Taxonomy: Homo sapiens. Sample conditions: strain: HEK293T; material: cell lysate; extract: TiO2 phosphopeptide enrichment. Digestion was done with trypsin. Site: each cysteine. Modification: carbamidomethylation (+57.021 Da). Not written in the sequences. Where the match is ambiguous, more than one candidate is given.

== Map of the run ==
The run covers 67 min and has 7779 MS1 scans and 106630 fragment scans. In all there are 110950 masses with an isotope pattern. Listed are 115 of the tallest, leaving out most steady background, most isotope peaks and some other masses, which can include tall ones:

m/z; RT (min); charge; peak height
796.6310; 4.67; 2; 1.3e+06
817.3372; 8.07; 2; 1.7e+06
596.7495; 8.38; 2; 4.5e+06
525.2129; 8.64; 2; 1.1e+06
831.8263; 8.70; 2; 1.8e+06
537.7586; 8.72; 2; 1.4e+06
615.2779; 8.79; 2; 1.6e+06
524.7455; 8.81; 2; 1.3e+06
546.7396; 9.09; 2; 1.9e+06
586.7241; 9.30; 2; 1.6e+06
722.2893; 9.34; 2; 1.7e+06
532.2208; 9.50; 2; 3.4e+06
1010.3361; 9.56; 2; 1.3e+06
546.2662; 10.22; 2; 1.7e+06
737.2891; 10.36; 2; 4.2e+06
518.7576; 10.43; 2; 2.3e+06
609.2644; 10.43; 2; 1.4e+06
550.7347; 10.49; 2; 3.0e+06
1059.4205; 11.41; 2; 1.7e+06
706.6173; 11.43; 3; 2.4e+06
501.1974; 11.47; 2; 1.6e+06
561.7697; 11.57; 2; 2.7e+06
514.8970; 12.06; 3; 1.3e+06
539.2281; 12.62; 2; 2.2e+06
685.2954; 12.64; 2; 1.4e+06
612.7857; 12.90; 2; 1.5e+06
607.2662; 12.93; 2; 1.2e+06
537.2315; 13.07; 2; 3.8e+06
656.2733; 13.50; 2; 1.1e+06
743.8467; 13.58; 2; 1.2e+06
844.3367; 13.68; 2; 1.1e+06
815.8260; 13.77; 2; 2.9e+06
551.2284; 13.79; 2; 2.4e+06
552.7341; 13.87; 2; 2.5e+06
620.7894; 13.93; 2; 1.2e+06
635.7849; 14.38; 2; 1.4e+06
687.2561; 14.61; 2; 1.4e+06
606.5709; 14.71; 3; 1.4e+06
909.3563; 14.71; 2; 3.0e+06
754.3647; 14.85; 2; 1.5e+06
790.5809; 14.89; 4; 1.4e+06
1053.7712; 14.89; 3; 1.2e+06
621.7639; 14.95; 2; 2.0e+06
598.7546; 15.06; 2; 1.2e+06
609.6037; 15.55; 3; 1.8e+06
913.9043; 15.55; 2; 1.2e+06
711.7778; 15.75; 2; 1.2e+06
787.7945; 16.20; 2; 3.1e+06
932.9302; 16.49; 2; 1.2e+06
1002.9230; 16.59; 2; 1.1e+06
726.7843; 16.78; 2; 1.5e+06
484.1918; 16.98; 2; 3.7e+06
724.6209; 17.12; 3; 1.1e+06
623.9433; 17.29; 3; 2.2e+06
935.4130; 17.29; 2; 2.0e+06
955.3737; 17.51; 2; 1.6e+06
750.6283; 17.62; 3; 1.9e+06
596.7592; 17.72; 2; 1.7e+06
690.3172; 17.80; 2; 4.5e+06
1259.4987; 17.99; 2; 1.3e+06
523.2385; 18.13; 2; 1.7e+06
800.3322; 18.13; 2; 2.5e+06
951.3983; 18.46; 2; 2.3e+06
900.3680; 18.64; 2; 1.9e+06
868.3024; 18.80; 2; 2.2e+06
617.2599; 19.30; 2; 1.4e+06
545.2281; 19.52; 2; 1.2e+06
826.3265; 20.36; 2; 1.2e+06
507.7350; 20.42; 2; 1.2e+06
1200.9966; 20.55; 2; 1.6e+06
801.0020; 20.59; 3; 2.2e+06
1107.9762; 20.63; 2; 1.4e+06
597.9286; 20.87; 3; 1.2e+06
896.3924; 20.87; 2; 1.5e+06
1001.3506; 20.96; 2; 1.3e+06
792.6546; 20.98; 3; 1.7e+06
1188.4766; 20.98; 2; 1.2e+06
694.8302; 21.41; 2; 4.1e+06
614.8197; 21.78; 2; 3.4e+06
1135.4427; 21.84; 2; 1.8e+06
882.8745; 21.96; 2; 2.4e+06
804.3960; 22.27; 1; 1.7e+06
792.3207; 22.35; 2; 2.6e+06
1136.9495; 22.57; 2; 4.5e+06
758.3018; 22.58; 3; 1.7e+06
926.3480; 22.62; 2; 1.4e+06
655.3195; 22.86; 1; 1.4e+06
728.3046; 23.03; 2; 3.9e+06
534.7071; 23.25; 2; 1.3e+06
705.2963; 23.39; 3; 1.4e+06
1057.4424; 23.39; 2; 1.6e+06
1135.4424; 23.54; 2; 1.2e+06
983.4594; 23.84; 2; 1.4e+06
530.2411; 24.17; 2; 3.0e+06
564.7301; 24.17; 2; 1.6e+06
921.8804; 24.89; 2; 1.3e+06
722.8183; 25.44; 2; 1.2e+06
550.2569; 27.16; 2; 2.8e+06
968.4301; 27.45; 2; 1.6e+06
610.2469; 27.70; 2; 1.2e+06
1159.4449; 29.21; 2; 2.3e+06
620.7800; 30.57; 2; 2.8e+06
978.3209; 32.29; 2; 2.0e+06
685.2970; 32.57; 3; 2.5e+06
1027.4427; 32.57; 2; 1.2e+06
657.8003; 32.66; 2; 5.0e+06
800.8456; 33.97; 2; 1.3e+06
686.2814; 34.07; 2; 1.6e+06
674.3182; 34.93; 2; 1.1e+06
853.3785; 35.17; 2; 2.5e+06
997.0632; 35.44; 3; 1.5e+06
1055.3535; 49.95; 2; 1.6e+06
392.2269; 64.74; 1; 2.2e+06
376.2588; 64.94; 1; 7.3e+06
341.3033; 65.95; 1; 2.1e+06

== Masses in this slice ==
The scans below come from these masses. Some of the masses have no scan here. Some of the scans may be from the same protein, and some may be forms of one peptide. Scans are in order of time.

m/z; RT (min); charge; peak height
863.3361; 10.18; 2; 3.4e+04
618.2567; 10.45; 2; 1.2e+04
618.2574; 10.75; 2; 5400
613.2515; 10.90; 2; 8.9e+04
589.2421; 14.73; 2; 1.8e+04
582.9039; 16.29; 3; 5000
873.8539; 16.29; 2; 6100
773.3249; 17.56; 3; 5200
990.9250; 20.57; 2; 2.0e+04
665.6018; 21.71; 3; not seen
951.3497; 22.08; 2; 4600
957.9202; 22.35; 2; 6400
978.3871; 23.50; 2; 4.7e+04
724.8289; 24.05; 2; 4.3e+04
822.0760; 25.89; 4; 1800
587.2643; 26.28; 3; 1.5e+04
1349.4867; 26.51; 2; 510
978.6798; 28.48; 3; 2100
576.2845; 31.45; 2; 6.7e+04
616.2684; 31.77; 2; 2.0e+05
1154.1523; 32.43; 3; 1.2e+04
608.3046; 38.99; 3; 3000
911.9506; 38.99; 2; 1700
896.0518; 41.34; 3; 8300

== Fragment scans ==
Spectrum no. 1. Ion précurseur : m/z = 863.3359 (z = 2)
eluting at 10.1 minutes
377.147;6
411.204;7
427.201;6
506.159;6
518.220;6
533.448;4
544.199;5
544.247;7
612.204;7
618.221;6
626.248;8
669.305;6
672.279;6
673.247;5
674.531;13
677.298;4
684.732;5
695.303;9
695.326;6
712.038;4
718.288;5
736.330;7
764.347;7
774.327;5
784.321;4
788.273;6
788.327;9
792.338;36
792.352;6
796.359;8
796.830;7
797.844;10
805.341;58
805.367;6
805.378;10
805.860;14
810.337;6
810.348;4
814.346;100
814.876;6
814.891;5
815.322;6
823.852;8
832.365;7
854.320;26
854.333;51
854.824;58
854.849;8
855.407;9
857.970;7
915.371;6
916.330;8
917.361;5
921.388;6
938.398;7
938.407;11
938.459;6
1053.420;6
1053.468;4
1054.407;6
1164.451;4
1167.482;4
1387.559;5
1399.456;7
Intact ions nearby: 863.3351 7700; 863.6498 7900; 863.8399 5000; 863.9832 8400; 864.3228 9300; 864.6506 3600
Potential peptides:
  ELNSNHDGADETS[+79.9663]EK, tentative
  ELNSNHDGADET[+79.9663]SEK, speculative
The peaks do not settle the modification site.
From: Isoform 2 of Protein SET (SET, Q01105-2)
Identified fragments (best match):
814.346	precursor-H3PO4^2+
854.824	precursor-NH3^2+
854.333	precursor-H2O^2+
792.338	b(7)-H2O
695.303	b(6)
916.330	y(8)
938.398	b(9)
810.337	b(7)
1053.420	b(10)
518.220	b(10)-H2O^2+
788.273	y(6)
921.388	b(9)-NH3
673.247	y(5)
544.199	y(4)
677.298	b(6)-H2O
1164.451	b(11)-H2O

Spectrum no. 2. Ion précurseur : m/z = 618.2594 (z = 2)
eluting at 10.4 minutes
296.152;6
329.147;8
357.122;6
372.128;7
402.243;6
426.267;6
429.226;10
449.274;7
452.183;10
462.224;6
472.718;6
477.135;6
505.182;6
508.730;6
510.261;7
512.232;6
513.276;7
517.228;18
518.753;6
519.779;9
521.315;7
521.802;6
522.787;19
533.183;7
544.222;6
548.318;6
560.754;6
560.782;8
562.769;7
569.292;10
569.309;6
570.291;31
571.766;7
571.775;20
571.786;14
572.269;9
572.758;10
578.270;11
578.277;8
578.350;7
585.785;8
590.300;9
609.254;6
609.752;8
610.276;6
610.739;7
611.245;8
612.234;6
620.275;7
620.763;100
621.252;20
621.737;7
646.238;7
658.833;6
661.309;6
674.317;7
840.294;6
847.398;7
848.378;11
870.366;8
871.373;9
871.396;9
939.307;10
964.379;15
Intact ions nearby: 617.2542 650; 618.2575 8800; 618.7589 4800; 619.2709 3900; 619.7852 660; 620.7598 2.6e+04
Potential peptides:
  SDLYS[+79.9663]SGRDR, tentative
  SDLY[+79.9663]SSGRDR, speculative
  SDLYSS[+79.9663]GRDR, speculative
The peaks do not settle the modification site.
From: RNA-binding motif protein, X chromosome (RBMX, P38159)
Identified fragments (best match):
517.228	y(8)^2+
848.378	b(8)-H3PO4
429.226	y(3)-NH3
590.300	y(5)
609.752	precursor-NH3^2+
609.254	precursor-H2O^2+

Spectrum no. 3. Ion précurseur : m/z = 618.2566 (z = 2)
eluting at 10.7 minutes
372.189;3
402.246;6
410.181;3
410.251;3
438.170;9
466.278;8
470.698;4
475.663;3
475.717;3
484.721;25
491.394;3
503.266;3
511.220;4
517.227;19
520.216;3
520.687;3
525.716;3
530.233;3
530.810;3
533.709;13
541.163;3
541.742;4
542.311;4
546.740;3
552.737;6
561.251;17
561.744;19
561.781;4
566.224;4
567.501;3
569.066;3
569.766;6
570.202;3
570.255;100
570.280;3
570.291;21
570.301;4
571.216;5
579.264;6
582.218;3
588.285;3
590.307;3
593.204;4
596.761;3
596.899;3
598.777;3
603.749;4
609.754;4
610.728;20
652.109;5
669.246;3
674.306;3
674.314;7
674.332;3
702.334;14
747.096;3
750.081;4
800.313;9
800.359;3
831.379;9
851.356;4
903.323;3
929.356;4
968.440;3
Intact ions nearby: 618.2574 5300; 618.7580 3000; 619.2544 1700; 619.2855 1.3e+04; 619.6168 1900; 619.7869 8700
Potential peptides:
  SDLY[+79.9663]SSGRDR, fair
  SDLYS[+79.9663]SGRDR, speculative
  SDLYSS[+79.9663]GRDR, speculative
The peaks do not settle the modification site.
From: RNA-binding motif protein, X chromosome (RBMX, P38159)
Identified fragments (best match):
517.227	y(8)^2+
929.356	b(8)-NH3
609.754	precursor-NH3^2+
566.224	y(9)-NH3^2+
503.266	y(4)
541.163	b(4)-H2O
590.307	y(5)
903.323	y(7)-NH3

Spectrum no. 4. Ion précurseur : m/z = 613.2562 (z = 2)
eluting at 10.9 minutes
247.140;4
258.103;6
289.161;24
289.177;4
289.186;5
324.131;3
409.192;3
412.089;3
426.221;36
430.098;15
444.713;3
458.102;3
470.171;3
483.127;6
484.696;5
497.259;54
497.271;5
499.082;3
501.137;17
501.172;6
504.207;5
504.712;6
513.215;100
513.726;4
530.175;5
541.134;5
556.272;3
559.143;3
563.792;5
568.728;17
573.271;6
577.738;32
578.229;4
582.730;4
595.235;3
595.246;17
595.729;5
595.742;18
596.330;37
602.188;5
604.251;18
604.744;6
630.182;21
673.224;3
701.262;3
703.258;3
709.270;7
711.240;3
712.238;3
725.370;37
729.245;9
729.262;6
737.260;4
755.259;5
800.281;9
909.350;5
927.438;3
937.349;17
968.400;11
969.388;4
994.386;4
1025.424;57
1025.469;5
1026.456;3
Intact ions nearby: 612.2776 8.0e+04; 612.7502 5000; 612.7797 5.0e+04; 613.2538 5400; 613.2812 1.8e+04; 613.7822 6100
Potential peptides:
  AEGY[+79.9663]EVAHGGR, firm
From: Serine/threonine-protein phosphatase 5 (PPP5C, P53041)
Identified fragments:
513.215	y(9)^2+
1025.424	y(9)
497.259	y(5)
725.370	y(7)
596.330	y(6)
426.221	y(4)
577.738	y(10)^2+
289.161	y(3)
630.182	b(5)
604.251	precursor-H2O^2+
937.349	b(8)
568.728	y(10)-H2O^2+
501.137	b(4)
968.400	y(8)
800.281	b(7)
729.245	b(6)
483.127	b(4)-H2O
604.744	precursor-NH3^2+
504.712	y(9)-H2O^2+ isotope
484.696	y(8)^2+
504.207	y(9)-H2O^2+
909.350	a(8)
602.188	a(5)
409.192	y(4)-NH3
559.143	internal EGY[+79.9663]E
711.240	b(6)-H2O

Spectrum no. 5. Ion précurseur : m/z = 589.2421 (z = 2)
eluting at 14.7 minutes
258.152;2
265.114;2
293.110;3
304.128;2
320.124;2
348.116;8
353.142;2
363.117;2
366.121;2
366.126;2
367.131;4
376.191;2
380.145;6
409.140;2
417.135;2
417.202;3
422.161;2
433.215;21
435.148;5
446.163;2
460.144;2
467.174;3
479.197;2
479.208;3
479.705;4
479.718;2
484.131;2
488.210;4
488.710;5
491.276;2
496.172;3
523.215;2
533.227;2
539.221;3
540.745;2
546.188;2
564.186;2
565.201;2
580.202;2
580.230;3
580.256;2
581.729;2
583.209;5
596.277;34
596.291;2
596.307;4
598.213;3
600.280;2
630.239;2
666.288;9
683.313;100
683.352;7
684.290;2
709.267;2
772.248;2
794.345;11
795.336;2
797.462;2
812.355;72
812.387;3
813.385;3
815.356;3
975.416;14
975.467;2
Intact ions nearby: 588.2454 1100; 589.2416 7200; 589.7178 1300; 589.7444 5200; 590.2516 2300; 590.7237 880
Potential peptides:
  DSYESYGNSR, firm
From: RNA-binding motif protein, X chromosome (RBMX, P38159) (or a close relative)
Identified fragments:
683.313	y(6)
812.355	y(7)
596.277	y(5)
433.215	y(4)
975.416	y(8)
794.345	y(7)-H2O
666.288	y(6)-NH3
348.116	b(3)-H2O
380.145	internal SYE
488.710	y(8)^2+ isotope
479.705	y(8)-NH3^2+
488.210	y(8)^2+
479.208	y(8)-H2O^2+
467.174	internal SYES
293.110	internal YE
580.230	precursor-H2O^2+
564.186	b(5)-H2O
376.191	y(3)
795.336	y(7)-NH3
523.215	y(9)-NH3^2+
366.126	b(3)

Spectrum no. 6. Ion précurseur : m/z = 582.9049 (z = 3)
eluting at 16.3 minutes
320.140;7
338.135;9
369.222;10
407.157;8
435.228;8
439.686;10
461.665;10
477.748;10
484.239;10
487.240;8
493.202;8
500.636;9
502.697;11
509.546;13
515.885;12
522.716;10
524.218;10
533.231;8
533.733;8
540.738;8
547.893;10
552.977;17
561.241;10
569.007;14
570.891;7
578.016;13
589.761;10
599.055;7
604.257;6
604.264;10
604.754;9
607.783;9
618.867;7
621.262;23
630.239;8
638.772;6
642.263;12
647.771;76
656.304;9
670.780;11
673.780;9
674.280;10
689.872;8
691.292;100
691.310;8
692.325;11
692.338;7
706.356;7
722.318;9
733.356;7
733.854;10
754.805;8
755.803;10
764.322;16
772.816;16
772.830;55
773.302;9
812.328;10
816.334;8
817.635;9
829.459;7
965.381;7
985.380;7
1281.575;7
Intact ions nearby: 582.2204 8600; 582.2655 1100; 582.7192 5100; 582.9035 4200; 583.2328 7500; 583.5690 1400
Potential peptides:
  DSYSSSRSDLY[+79.9663]SSGR, good
From: RNA-binding motif protein, X chromosome (RBMX, P38159)
Identified fragments:
691.292	y(12)^2+
647.771	y(11)^2+
772.816	y(13)^2+
338.135	a(3)
816.334	y(14)^2+
985.380	b(9)
638.772	y(11)-H2O^2+
604.257	y(10)^2+

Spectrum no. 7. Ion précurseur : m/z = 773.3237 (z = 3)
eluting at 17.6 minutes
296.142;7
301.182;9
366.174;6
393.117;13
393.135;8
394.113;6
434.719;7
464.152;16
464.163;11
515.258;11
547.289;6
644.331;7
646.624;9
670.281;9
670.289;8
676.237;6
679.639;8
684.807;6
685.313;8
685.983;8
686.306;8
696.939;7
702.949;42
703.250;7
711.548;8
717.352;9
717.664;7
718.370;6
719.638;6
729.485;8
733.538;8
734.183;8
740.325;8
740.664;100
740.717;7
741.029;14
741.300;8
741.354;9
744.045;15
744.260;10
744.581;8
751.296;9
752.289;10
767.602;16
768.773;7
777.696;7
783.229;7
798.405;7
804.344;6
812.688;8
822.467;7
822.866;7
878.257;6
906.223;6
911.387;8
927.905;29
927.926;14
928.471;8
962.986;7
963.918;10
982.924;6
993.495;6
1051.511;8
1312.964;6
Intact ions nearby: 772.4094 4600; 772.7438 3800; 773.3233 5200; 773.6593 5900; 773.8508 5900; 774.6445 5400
Potential peptides:
  S[+79.9663]PQAPDPEEEENRDSQQPGK, good
From: Fanconi anemia group E protein (FANCE, Q9HB96)
Identified fragments:
740.664	precursor-H3PO4^3+
927.905	y(16)^2+
464.152	b(4)
393.117	b(3)
515.258	y(9)^2+
741.354	y(7)-H2O
301.182	y(3)
644.331	y(6)
366.174	b(4)-H3PO4
676.237	b(6)
804.344	b(8)-H3PO4

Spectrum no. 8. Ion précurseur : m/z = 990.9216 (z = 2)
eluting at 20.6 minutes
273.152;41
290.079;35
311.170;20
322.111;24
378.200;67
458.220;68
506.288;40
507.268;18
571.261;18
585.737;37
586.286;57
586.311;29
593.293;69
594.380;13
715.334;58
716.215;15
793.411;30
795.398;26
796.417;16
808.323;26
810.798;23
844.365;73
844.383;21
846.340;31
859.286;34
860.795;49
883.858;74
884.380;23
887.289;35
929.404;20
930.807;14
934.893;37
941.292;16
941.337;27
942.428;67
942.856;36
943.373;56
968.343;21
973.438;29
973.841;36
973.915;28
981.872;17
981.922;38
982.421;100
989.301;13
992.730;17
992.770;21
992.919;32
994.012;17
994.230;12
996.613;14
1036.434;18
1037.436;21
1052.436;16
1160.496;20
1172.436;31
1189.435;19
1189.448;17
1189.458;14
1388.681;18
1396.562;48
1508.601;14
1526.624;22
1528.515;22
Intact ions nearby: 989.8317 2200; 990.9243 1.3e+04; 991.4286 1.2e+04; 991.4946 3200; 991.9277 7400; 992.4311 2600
Potential peptides:
  ITNEQEETY[+79.9663]SLSQSSGK, good
  ITNEQEET[+79.9663]YSLSQSSGK, speculative
The peaks do not settle the modification site.
From: Shugoshin 2 (SGO2, Q562F6)
Identified fragments (best match):
982.421	precursor-NH3^2+
883.858	y(15)^2+
844.365	b(7)
593.293	y(6)
458.220	b(4)
378.200	y(4)
715.334	b(6)
586.286	b(5)
273.152	y(3)-H2O
981.922	precursor-H2O^2+
793.411	y(8)
1037.436	y(9) isotope
311.170	b(3)-H2O
1036.434	y(9)

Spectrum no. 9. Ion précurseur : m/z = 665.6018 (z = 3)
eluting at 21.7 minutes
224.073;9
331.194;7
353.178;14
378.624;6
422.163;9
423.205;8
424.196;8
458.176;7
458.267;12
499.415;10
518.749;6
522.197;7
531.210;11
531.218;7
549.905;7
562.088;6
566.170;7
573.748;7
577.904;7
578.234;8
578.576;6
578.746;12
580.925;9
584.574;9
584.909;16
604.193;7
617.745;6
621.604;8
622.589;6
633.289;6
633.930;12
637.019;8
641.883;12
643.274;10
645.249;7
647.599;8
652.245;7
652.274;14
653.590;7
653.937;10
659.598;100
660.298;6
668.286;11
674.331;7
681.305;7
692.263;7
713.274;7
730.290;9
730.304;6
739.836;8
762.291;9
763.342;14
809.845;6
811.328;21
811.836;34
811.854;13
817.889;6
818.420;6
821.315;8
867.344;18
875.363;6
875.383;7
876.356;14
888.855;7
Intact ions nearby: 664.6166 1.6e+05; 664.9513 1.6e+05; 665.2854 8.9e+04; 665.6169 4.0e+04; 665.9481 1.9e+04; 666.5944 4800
Potential peptides:
  EAEHLY[+79.9663]HTLESSY[+79.9663]QK, tentative
  EAEHLY[+79.9663]HTLESS[+79.9663]YQK, speculative
The peaks do not settle the modification site.
From: CLIP-associating protein 1 (CLASP1, Q7Z460), if the peptide is right
Identified fragments (best match):
659.598	precursor-H2O^3+
652.274	b(10)^2+
578.746	b(9)-H2O^2+
531.210	b(8)^2+
643.274	b(10)-H2O^2+
821.315	y(6)
578.234	y(9)-NH3^2+
692.263	y(5)
522.197	b(8)-H2O^2+
888.855	y(13)-H2O^2+
730.304	b(12)-H2O^2+
622.589	y(14)^3+

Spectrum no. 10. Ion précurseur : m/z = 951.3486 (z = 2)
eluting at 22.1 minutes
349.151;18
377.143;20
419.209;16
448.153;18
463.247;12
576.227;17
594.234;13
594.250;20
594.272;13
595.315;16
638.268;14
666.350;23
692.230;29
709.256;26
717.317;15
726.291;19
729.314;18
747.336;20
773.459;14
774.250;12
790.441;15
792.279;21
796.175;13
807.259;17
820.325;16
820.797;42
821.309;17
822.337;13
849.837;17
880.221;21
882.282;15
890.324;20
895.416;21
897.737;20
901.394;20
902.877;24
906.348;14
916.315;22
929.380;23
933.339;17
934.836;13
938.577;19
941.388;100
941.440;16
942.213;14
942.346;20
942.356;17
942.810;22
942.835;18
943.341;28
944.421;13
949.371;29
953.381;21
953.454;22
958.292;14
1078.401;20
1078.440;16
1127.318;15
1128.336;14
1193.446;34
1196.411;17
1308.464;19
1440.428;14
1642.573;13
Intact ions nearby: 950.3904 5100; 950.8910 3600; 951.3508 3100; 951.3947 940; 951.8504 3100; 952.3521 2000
Potential peptides:
  NFSNMDDEENY[+79.9663]SAASK, firm
From: Centromere/kinetochore protein zw10 homolog (ZW10, O43264)
Identified fragments:
820.797	y(14)^2+
1193.446	y(10)
692.230	b(6)-NH3
949.371	y(8)
943.341	precursor-NH3^2+ isotope
709.256	b(6)
1078.401	y(9)
942.346	precursor-H2O^2+
1308.464	y(11)
448.153	internal SNMD
349.151	b(3)
942.835	precursor-NH3^2+
1196.411	b(10)
576.227	b(5)-H2O
807.259	b(7)-NH3
820.325	y(7)
594.234	b(5)
463.247	y(5)

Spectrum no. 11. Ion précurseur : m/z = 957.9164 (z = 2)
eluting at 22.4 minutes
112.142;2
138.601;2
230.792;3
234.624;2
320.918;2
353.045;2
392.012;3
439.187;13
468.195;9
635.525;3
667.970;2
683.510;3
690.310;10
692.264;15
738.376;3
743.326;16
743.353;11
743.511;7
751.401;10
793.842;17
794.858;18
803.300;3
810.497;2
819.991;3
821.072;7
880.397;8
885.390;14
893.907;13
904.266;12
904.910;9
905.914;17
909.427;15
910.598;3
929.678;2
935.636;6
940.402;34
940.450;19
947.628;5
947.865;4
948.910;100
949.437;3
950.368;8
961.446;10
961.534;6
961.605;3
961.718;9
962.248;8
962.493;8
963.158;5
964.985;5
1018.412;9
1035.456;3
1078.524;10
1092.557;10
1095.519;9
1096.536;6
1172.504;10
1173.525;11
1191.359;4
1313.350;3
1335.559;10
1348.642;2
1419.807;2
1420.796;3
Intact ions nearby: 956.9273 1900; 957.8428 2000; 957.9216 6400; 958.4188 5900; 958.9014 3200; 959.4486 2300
Potential peptides:
  EAEHLYHTLESSY[+79.9663]QK, good
From: CLIP-associating protein 1 (CLASP1, Q7Z460)
Identified fragments:
948.910	precursor-H2O^2+
743.326	b(6)
692.264	y(5)
1335.559	y(10)
1172.504	y(9)
690.310	b(12)-H2O^2+
1018.412	y(8)-NH3
880.397	b(7)
803.300	y(6)-H2O
1035.456	y(8)

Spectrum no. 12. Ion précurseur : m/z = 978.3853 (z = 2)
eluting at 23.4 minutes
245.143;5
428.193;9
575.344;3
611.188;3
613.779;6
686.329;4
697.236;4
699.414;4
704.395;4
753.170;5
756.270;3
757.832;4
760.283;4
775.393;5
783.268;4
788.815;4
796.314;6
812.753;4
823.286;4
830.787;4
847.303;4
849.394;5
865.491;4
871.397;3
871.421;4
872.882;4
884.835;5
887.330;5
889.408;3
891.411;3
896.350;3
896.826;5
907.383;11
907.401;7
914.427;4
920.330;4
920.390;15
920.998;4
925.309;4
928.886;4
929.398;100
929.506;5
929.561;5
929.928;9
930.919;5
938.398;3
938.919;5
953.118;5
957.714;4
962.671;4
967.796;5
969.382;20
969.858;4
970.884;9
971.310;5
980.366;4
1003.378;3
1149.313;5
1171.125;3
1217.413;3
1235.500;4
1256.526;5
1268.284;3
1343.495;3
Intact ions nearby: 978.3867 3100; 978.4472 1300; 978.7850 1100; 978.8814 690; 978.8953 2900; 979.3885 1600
Potential peptides:
  RSS[+79.9663]DTSGNEAS[+79.9663]EIESVK, speculative
  RS[+79.9663]SDTSGNEAS[+79.9663]EIESVK, speculative
  RSS[+79.9663]DTS[+79.9663]GNEASEIESVK, speculative
  RS[+79.9663]SDTS[+79.9663]GNEASEIESVK, speculative
The peaks do not settle the modification site.
From: Centromere protein U (CENPU, Q71F23), if the peptide is right
Identified fragments (best match):
929.398	precursor-H3PO4^2+
969.382	precursor-H2O^2+
428.193	b(4)-H3PO4
896.826	b(16)-NH3^2+
969.858	precursor-NH3^2+
704.395	y(6)
871.397	y(7)
575.344	y(5)

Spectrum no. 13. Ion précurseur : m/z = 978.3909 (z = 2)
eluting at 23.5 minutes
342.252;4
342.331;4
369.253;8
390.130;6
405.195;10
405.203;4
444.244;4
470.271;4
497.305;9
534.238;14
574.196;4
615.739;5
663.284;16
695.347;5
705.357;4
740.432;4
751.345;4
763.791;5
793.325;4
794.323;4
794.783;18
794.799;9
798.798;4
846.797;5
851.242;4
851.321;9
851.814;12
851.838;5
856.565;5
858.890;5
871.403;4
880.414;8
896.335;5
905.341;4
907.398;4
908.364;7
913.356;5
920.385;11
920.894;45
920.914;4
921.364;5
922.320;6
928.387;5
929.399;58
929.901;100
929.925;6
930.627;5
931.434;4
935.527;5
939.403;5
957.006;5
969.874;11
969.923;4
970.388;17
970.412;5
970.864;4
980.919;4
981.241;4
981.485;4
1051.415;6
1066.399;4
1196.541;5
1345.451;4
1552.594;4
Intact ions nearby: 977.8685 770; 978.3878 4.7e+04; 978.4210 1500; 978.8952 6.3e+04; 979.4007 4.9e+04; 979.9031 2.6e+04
Potential peptides: unidentified

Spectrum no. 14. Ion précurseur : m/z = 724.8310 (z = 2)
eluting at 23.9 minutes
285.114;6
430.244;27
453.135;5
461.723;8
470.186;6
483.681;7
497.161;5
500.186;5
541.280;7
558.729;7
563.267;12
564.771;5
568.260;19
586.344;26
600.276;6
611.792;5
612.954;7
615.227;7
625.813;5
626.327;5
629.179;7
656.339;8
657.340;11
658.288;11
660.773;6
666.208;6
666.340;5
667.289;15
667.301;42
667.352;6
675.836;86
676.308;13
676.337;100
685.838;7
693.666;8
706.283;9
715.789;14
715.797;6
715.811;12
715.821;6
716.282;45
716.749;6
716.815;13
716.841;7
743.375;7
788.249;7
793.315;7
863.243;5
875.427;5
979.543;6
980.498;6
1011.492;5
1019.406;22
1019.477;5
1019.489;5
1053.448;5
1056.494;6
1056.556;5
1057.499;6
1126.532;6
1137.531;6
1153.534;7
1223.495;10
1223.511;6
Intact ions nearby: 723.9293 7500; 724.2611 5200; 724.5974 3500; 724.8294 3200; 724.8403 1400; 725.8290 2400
Potential peptides:
  KPS[+79.9663]PSESPEPWK, good
From: Chromosome alignment-maintaining phosphoprotein 1 (CHAMP1, Q96JM3)
Identified fragments:
676.337	precursor-H3PO4^2+ isotope
675.836	precursor-H3PO4^2+
430.244	y(3)
1019.406	b(9)
563.267	y(10)-H3PO4^2+
1223.495	y(10)
706.283	b(6)
656.339	y(5)
558.729	b(10)^2+
793.315	b(7)
743.375	y(6)
541.280	y(4)-H2O
1057.499	y(9) isotope
1056.494	y(9)
715.821	precursor-H2O^2+
660.773	y(11)^2+
611.792	y(11)-H3PO4^2+

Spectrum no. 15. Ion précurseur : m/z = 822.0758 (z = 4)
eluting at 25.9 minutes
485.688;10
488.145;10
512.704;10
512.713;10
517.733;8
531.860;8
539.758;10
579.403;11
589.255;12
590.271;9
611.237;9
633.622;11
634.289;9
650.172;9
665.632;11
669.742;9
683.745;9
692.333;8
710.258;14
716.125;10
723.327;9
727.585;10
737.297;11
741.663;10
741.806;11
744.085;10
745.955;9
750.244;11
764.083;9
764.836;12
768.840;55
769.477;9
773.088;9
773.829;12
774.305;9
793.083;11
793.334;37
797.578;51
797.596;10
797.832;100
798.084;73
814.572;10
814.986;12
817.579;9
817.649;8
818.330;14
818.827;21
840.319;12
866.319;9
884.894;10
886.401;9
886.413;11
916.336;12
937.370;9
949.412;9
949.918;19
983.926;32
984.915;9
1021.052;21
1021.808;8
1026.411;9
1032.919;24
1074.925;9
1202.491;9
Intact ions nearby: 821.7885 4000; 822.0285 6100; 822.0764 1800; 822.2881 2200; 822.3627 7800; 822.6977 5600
Potential peptides:
  KPHDCES[+79.9663]STVS[+79.9663]EEDYFSSHRDELQSR, speculative
  KPHDCESS[+79.9663]TVS[+79.9663]EEDYFSSHRDELQSR, speculative
  KPHDCESST[+79.9663]VS[+79.9663]EEDYFSSHRDELQSR, speculative
The peaks do not settle the modification site.
From: Protein FAM83D (FAM83D, Q9H4H8), if the peptide is right
Identified fragments (best match):
797.832	precursor-H3PO4^4+ isotope
798.084	precursor-H3PO4^4+ 2nd isotope
797.578	precursor-H3PO4^4+
983.926	y(16)-H3PO4^2+
1032.919	y(16)^2+
949.918	y(15)^2+ isotope
710.258	b(12)-H3PO4^2+
840.319	y(20)^3+
750.244	b(12)-H2O^2+
884.894	y(14)^2+
512.713	b(9)-H3PO4^2+
590.271	y(14)^3+
949.412	y(15)^2+
611.237	b(10)^2+
817.579	precursor-H2O^4+

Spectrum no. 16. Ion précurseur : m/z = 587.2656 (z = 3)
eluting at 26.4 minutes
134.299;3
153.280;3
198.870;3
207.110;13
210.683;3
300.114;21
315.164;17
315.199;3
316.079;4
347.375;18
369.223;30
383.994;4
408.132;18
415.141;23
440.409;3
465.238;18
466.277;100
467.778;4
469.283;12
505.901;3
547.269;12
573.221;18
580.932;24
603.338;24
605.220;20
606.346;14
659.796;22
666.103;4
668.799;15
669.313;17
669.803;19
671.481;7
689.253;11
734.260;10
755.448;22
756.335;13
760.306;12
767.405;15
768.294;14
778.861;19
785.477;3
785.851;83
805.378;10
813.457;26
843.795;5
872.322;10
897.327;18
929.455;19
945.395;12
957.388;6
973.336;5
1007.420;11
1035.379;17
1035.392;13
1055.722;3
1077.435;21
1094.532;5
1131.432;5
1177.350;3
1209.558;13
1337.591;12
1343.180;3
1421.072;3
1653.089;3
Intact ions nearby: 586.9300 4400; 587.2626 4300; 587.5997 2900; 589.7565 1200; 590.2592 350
Potential peptides:
  STAYEDYYYHPPPR selected as M+1, good
From: Heterogeneous nuclear ribonucleoprotein R (HNRNPR, O43390)
Identified fragments:
466.277	y(4)
785.851	y(12)^2+
369.223	y(3)
603.338	y(5)
580.932	precursor-H2O^3+
659.796	y(10)-H2O^2+
605.220	internal DYYY
929.455	y(7)
465.238	y(7)^2+
668.799	y(10)^2+

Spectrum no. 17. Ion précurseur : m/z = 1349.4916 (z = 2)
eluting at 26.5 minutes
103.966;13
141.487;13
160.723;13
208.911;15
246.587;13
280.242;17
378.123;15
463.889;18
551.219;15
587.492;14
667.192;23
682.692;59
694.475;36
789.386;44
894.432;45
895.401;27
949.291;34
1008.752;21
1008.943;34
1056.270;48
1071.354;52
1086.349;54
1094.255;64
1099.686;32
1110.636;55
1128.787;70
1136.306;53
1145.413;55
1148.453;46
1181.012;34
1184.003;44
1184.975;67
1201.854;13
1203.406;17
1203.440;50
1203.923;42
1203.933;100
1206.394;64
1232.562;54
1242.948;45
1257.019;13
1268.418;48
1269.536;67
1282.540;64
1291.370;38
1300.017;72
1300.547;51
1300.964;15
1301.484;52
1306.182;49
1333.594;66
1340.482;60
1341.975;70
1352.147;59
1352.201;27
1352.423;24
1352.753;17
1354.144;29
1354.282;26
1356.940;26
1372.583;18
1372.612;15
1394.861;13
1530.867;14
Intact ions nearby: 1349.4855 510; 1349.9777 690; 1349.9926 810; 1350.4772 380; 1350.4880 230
Potential peptides:
  YEPYGMY[+79.9663]SDDDANSDASSVCSER, tentative
  YEPY[+79.9663]GMYSDDDANSDASSVCSER, speculative
The peaks do not settle the modification site.
From: CLIP-associating protein 1 (CLASP1, Q7Z460), if the peptide is right
Identified fragments (best match):
1203.933	y(21)^2+ isotope
1282.540	y(12)
1340.482	precursor-H2O^2+
1071.354	b(8)
1203.440	y(21)^2+
895.401	y(8)
551.219	y(4)

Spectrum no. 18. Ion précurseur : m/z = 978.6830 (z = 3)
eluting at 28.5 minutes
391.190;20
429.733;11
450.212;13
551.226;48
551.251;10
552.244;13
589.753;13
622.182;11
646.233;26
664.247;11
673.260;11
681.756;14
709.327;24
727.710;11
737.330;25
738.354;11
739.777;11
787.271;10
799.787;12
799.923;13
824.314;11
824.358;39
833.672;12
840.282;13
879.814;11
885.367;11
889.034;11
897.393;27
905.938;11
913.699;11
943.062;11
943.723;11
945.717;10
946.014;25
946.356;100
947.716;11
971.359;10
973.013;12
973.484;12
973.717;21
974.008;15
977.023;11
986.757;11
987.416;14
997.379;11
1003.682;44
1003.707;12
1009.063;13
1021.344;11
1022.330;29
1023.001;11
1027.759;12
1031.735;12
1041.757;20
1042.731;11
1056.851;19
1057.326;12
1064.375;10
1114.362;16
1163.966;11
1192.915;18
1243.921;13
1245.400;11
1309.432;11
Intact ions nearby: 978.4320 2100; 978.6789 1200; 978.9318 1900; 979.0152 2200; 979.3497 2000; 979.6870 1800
Potential peptides:
  RYEPYGMY[+79.9663]SDDDANS[+79.9663]DASSVCSER, tentative
  RYEPYGMYS[+79.9663]DDDANS[+79.9663]DASSVCSER, speculative
  RYEPYGMY[+79.9663]S[+79.9663]DDDANSDASSVCSER, speculative
The peaks do not settle the modification site.
From: CLIP-associating protein 1 (CLASP1, Q7Z460)
Identified fragments (best match):
551.226	y(4)
824.358	y(7)
897.393	b(7)
646.233	y(11)^2+
946.014	precursor-H3PO4^3+
737.330	y(6)
709.327	b(5)
391.190	y(3)
681.756	y(12)^2+
973.013	precursor-NH3^3+
1064.375	y(19)-H3PO4^2+

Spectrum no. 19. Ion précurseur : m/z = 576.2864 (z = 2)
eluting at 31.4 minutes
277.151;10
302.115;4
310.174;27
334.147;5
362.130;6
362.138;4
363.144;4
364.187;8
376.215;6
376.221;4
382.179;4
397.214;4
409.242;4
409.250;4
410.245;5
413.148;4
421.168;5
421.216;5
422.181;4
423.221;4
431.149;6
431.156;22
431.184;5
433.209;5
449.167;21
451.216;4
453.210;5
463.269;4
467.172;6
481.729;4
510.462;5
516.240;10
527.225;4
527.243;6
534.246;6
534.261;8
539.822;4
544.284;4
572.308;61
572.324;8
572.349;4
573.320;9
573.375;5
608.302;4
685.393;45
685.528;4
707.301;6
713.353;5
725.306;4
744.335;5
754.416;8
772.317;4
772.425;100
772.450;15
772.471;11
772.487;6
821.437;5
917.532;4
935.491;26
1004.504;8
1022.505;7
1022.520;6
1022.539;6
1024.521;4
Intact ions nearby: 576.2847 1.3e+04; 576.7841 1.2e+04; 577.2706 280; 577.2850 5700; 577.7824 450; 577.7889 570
Potential peptides:
  ESYSIYVYK, firm
From: Histone H2B type 3-B (H2BC26, Q8N257) (or a close relative)
Identified fragments:
772.425	y(6)
572.308	y(4)
685.393	y(5)
310.174	y(2)
935.491	y(7)
449.167	b(4)-H2O
364.187	internal YSI
754.416	y(6)-H2O
1004.504	y(8)-H2O
1022.520	y(8)
467.172	b(4)
725.306	b(6)-H2O
409.242	y(3)
451.216	internal SYSI
376.221	internal IYV
362.138	b(3)-H2O

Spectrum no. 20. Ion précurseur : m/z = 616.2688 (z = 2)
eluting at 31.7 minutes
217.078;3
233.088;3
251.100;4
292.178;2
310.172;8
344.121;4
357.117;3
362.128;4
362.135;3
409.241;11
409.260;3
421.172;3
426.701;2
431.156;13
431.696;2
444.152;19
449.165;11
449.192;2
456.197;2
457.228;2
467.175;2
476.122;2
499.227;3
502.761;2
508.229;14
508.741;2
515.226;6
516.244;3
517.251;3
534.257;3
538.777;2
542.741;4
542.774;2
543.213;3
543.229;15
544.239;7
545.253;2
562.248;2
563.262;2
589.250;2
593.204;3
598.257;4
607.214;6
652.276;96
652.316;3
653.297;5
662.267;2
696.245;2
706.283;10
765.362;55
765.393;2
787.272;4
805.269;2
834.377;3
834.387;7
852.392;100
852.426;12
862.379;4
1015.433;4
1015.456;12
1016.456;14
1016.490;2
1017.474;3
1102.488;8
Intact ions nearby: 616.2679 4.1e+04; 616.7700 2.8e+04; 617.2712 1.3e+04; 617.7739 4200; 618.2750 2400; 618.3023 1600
Against scan 19, this peptide measures about 79.96 Da heavier. Recurring here: that scan's b(4), y(2) and y(3). Shifted by that mass: scan 19's y(4) to 652.276, y(5) to 765.362, y(6) to 852.392, y(7) to 1015.456, y(8) to 1102.488.
Potential peptides:
  ESYSIY[+79.9663]VYK, firm
From: Histone H2B type 3-B (H2BC26, Q8N257) (or a close relative)
Identified fragments:
852.392	y(6)
652.276	y(4)
765.362	y(5)
444.152	internal SIY[+79.9663]
543.229	y(8)-NH3^2+
1016.456	y(7) isotope
508.229	y(7)^2+
1015.456	y(7)
449.165	b(4)-H2O
409.241	y(3)
1102.488	y(8)
310.172	y(2)
607.214	internal YSIY[+79.9663]
542.741	y(8)-H2O^2+
362.135	b(3)-H2O
499.227	y(7)-H2O^2+
217.078	b(2)
834.377	y(6)-H2O
426.701	y(6)^2+
467.175	b(4)
562.248	b(5)-H2O
805.269	b(6)-H2O

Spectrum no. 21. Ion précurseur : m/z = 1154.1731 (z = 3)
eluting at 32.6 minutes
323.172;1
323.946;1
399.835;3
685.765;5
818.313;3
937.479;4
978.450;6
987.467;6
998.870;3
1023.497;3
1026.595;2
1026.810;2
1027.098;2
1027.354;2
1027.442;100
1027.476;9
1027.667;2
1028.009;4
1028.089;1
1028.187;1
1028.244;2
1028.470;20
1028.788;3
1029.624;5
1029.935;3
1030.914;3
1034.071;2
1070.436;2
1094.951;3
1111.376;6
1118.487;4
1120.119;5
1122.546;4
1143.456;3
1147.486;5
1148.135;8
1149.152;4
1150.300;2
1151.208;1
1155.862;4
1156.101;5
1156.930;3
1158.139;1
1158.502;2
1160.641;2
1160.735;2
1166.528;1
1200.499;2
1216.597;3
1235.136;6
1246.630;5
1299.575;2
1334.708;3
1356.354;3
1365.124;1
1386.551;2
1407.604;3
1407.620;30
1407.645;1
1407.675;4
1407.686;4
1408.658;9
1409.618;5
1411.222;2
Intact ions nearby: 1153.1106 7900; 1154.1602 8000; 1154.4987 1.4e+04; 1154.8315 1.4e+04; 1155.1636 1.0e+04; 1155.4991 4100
Potential peptides: none found

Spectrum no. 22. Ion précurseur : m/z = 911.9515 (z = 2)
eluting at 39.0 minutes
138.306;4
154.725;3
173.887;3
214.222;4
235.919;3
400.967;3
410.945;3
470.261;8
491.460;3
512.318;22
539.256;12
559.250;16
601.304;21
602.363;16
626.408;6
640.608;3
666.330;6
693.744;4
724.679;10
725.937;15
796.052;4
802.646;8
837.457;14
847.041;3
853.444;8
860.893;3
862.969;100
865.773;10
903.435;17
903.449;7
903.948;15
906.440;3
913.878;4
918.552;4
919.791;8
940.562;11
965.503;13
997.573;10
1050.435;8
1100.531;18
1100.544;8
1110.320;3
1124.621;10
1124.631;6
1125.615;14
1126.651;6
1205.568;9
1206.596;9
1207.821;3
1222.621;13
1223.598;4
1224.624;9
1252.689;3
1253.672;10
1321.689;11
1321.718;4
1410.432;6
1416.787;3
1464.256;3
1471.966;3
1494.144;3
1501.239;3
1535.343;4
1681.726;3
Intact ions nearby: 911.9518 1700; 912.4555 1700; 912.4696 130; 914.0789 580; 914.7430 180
Potential peptides:
  CDILVQEELLAS[+79.9663]PKK, good
From: Chromosome alignment-maintaining phosphoprotein 1 (CHAMP1, Q96JM3)
Identified fragments:
862.969	precursor-H3PO4^2+
512.318	y(5)-H3PO4
601.304	b(5)
1100.531	b(9)
903.435	precursor-NH3^2+
965.503	y(8)
1222.621	y(10)
539.256	y(4)
1321.689	y(11)
1205.568	y(10)-NH3
470.261	internal LVQE
1124.631	y(10)-H3PO4

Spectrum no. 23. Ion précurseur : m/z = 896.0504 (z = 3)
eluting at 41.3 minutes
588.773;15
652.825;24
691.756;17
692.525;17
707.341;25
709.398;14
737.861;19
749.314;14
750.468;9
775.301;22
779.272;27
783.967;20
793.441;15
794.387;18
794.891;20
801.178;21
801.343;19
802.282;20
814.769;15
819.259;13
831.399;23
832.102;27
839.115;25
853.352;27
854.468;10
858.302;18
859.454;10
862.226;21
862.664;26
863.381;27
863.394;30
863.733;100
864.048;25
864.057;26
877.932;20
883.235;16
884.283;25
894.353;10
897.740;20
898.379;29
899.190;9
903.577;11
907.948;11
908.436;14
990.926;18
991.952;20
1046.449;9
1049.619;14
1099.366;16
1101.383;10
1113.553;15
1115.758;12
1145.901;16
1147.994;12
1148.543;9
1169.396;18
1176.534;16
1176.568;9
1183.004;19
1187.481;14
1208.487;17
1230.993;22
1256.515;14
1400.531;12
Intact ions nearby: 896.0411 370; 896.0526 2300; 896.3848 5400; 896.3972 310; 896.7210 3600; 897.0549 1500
Potential peptides: no confident match

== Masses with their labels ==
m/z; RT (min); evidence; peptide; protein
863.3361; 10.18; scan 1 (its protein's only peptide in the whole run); ELNSNHDGADETS[+79.9663]EK (site uncertain); SET (rests on one peptide)
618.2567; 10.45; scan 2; SDLYS[+79.9663]SGRDR (site uncertain); RBMX
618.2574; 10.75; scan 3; SDLY[+79.9663]SSGRDR (site uncertain); RBMX
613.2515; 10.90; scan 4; AEGY[+79.9663]EVAHGGR; PPP5C
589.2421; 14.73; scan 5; DSYESYGNSR; RBMX (or a close relative)
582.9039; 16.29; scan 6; DSYSSSRSDLY[+79.9663]SSGR; RBMX
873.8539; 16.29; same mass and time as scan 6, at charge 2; DSYSSSRSDLY[+79.9663]SSGR; RBMX
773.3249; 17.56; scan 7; S[+79.9663]PQAPDPEEEENRDSQQPGK; FANCE
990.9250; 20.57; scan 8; ITNEQEETY[+79.9663]SLSQSSGK (site uncertain); SGO2
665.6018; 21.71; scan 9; EAEHLY[+79.9663]HTLESSY[+79.9663]QK (only a guess); CLASP1, if the peptide is right
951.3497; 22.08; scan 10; NFSNMDDEENY[+79.9663]SAASK; ZW10
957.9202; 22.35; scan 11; EAEHLYHTLESSY[+79.9663]QK; CLASP1
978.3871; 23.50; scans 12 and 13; RSS[+79.9663]DTSGNEAS[+79.9663]EIESVK (only a guess); CENPU, if the peptide is right
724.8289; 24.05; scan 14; KPS[+79.9663]PSESPEPWK; CHAMP1
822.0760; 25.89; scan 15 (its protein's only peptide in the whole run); KPHDCES[+79.9663]STVS[+79.9663]EEDYFSSHRDELQSR (only a guess); FAM83D, if the peptide is right (rests on one peptide)
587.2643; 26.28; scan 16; STAYEDYYYHPPPR selected as M+1; HNRNPR
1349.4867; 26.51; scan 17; YEPYGMY[+79.9663]SDDDANSDASSVCSER (only a guess); CLASP1, if the peptide is right
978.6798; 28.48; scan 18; RYEPYGMY[+79.9663]SDDDANS[+79.9663]DASSVCSER (site uncertain); CLASP1
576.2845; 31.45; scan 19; ESYSIYVYK; H2BC26 (or a close relative)
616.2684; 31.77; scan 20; ESYSIY[+79.9663]VYK; H2BC26 (or a close relative)
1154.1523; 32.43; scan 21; no label; -
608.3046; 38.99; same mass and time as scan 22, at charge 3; CDILVQEELLAS[+79.9663]PKK; CHAMP1
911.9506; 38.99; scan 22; CDILVQEELLAS[+79.9663]PKK; CHAMP1
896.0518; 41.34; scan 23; no label; -

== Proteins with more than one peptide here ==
- Scans 2, 3, 5 and 6: 3 peptides of RNA-binding motif protein, X chromosome (RBMX, P38159). These scans cover residues 283-292 and 325-341 of its 391 residues. 1 of the peptides could also come from a close relative.
- Scans 11 and 18: 2 peptides of CLIP-associating protein 1 (CLASP1, Q7Z460). These scans cover residues 520-534 and 815-838 of its 1538 residues. Scans 9 and 17 may belong here too.
- Scans 14 and 22: 2 peptides of Chromosome alignment-maintaining phosphoprotein 1 (CHAMP1, Q96JM3). These scans cover residues 280-291 and 592-606 of its 812 residues.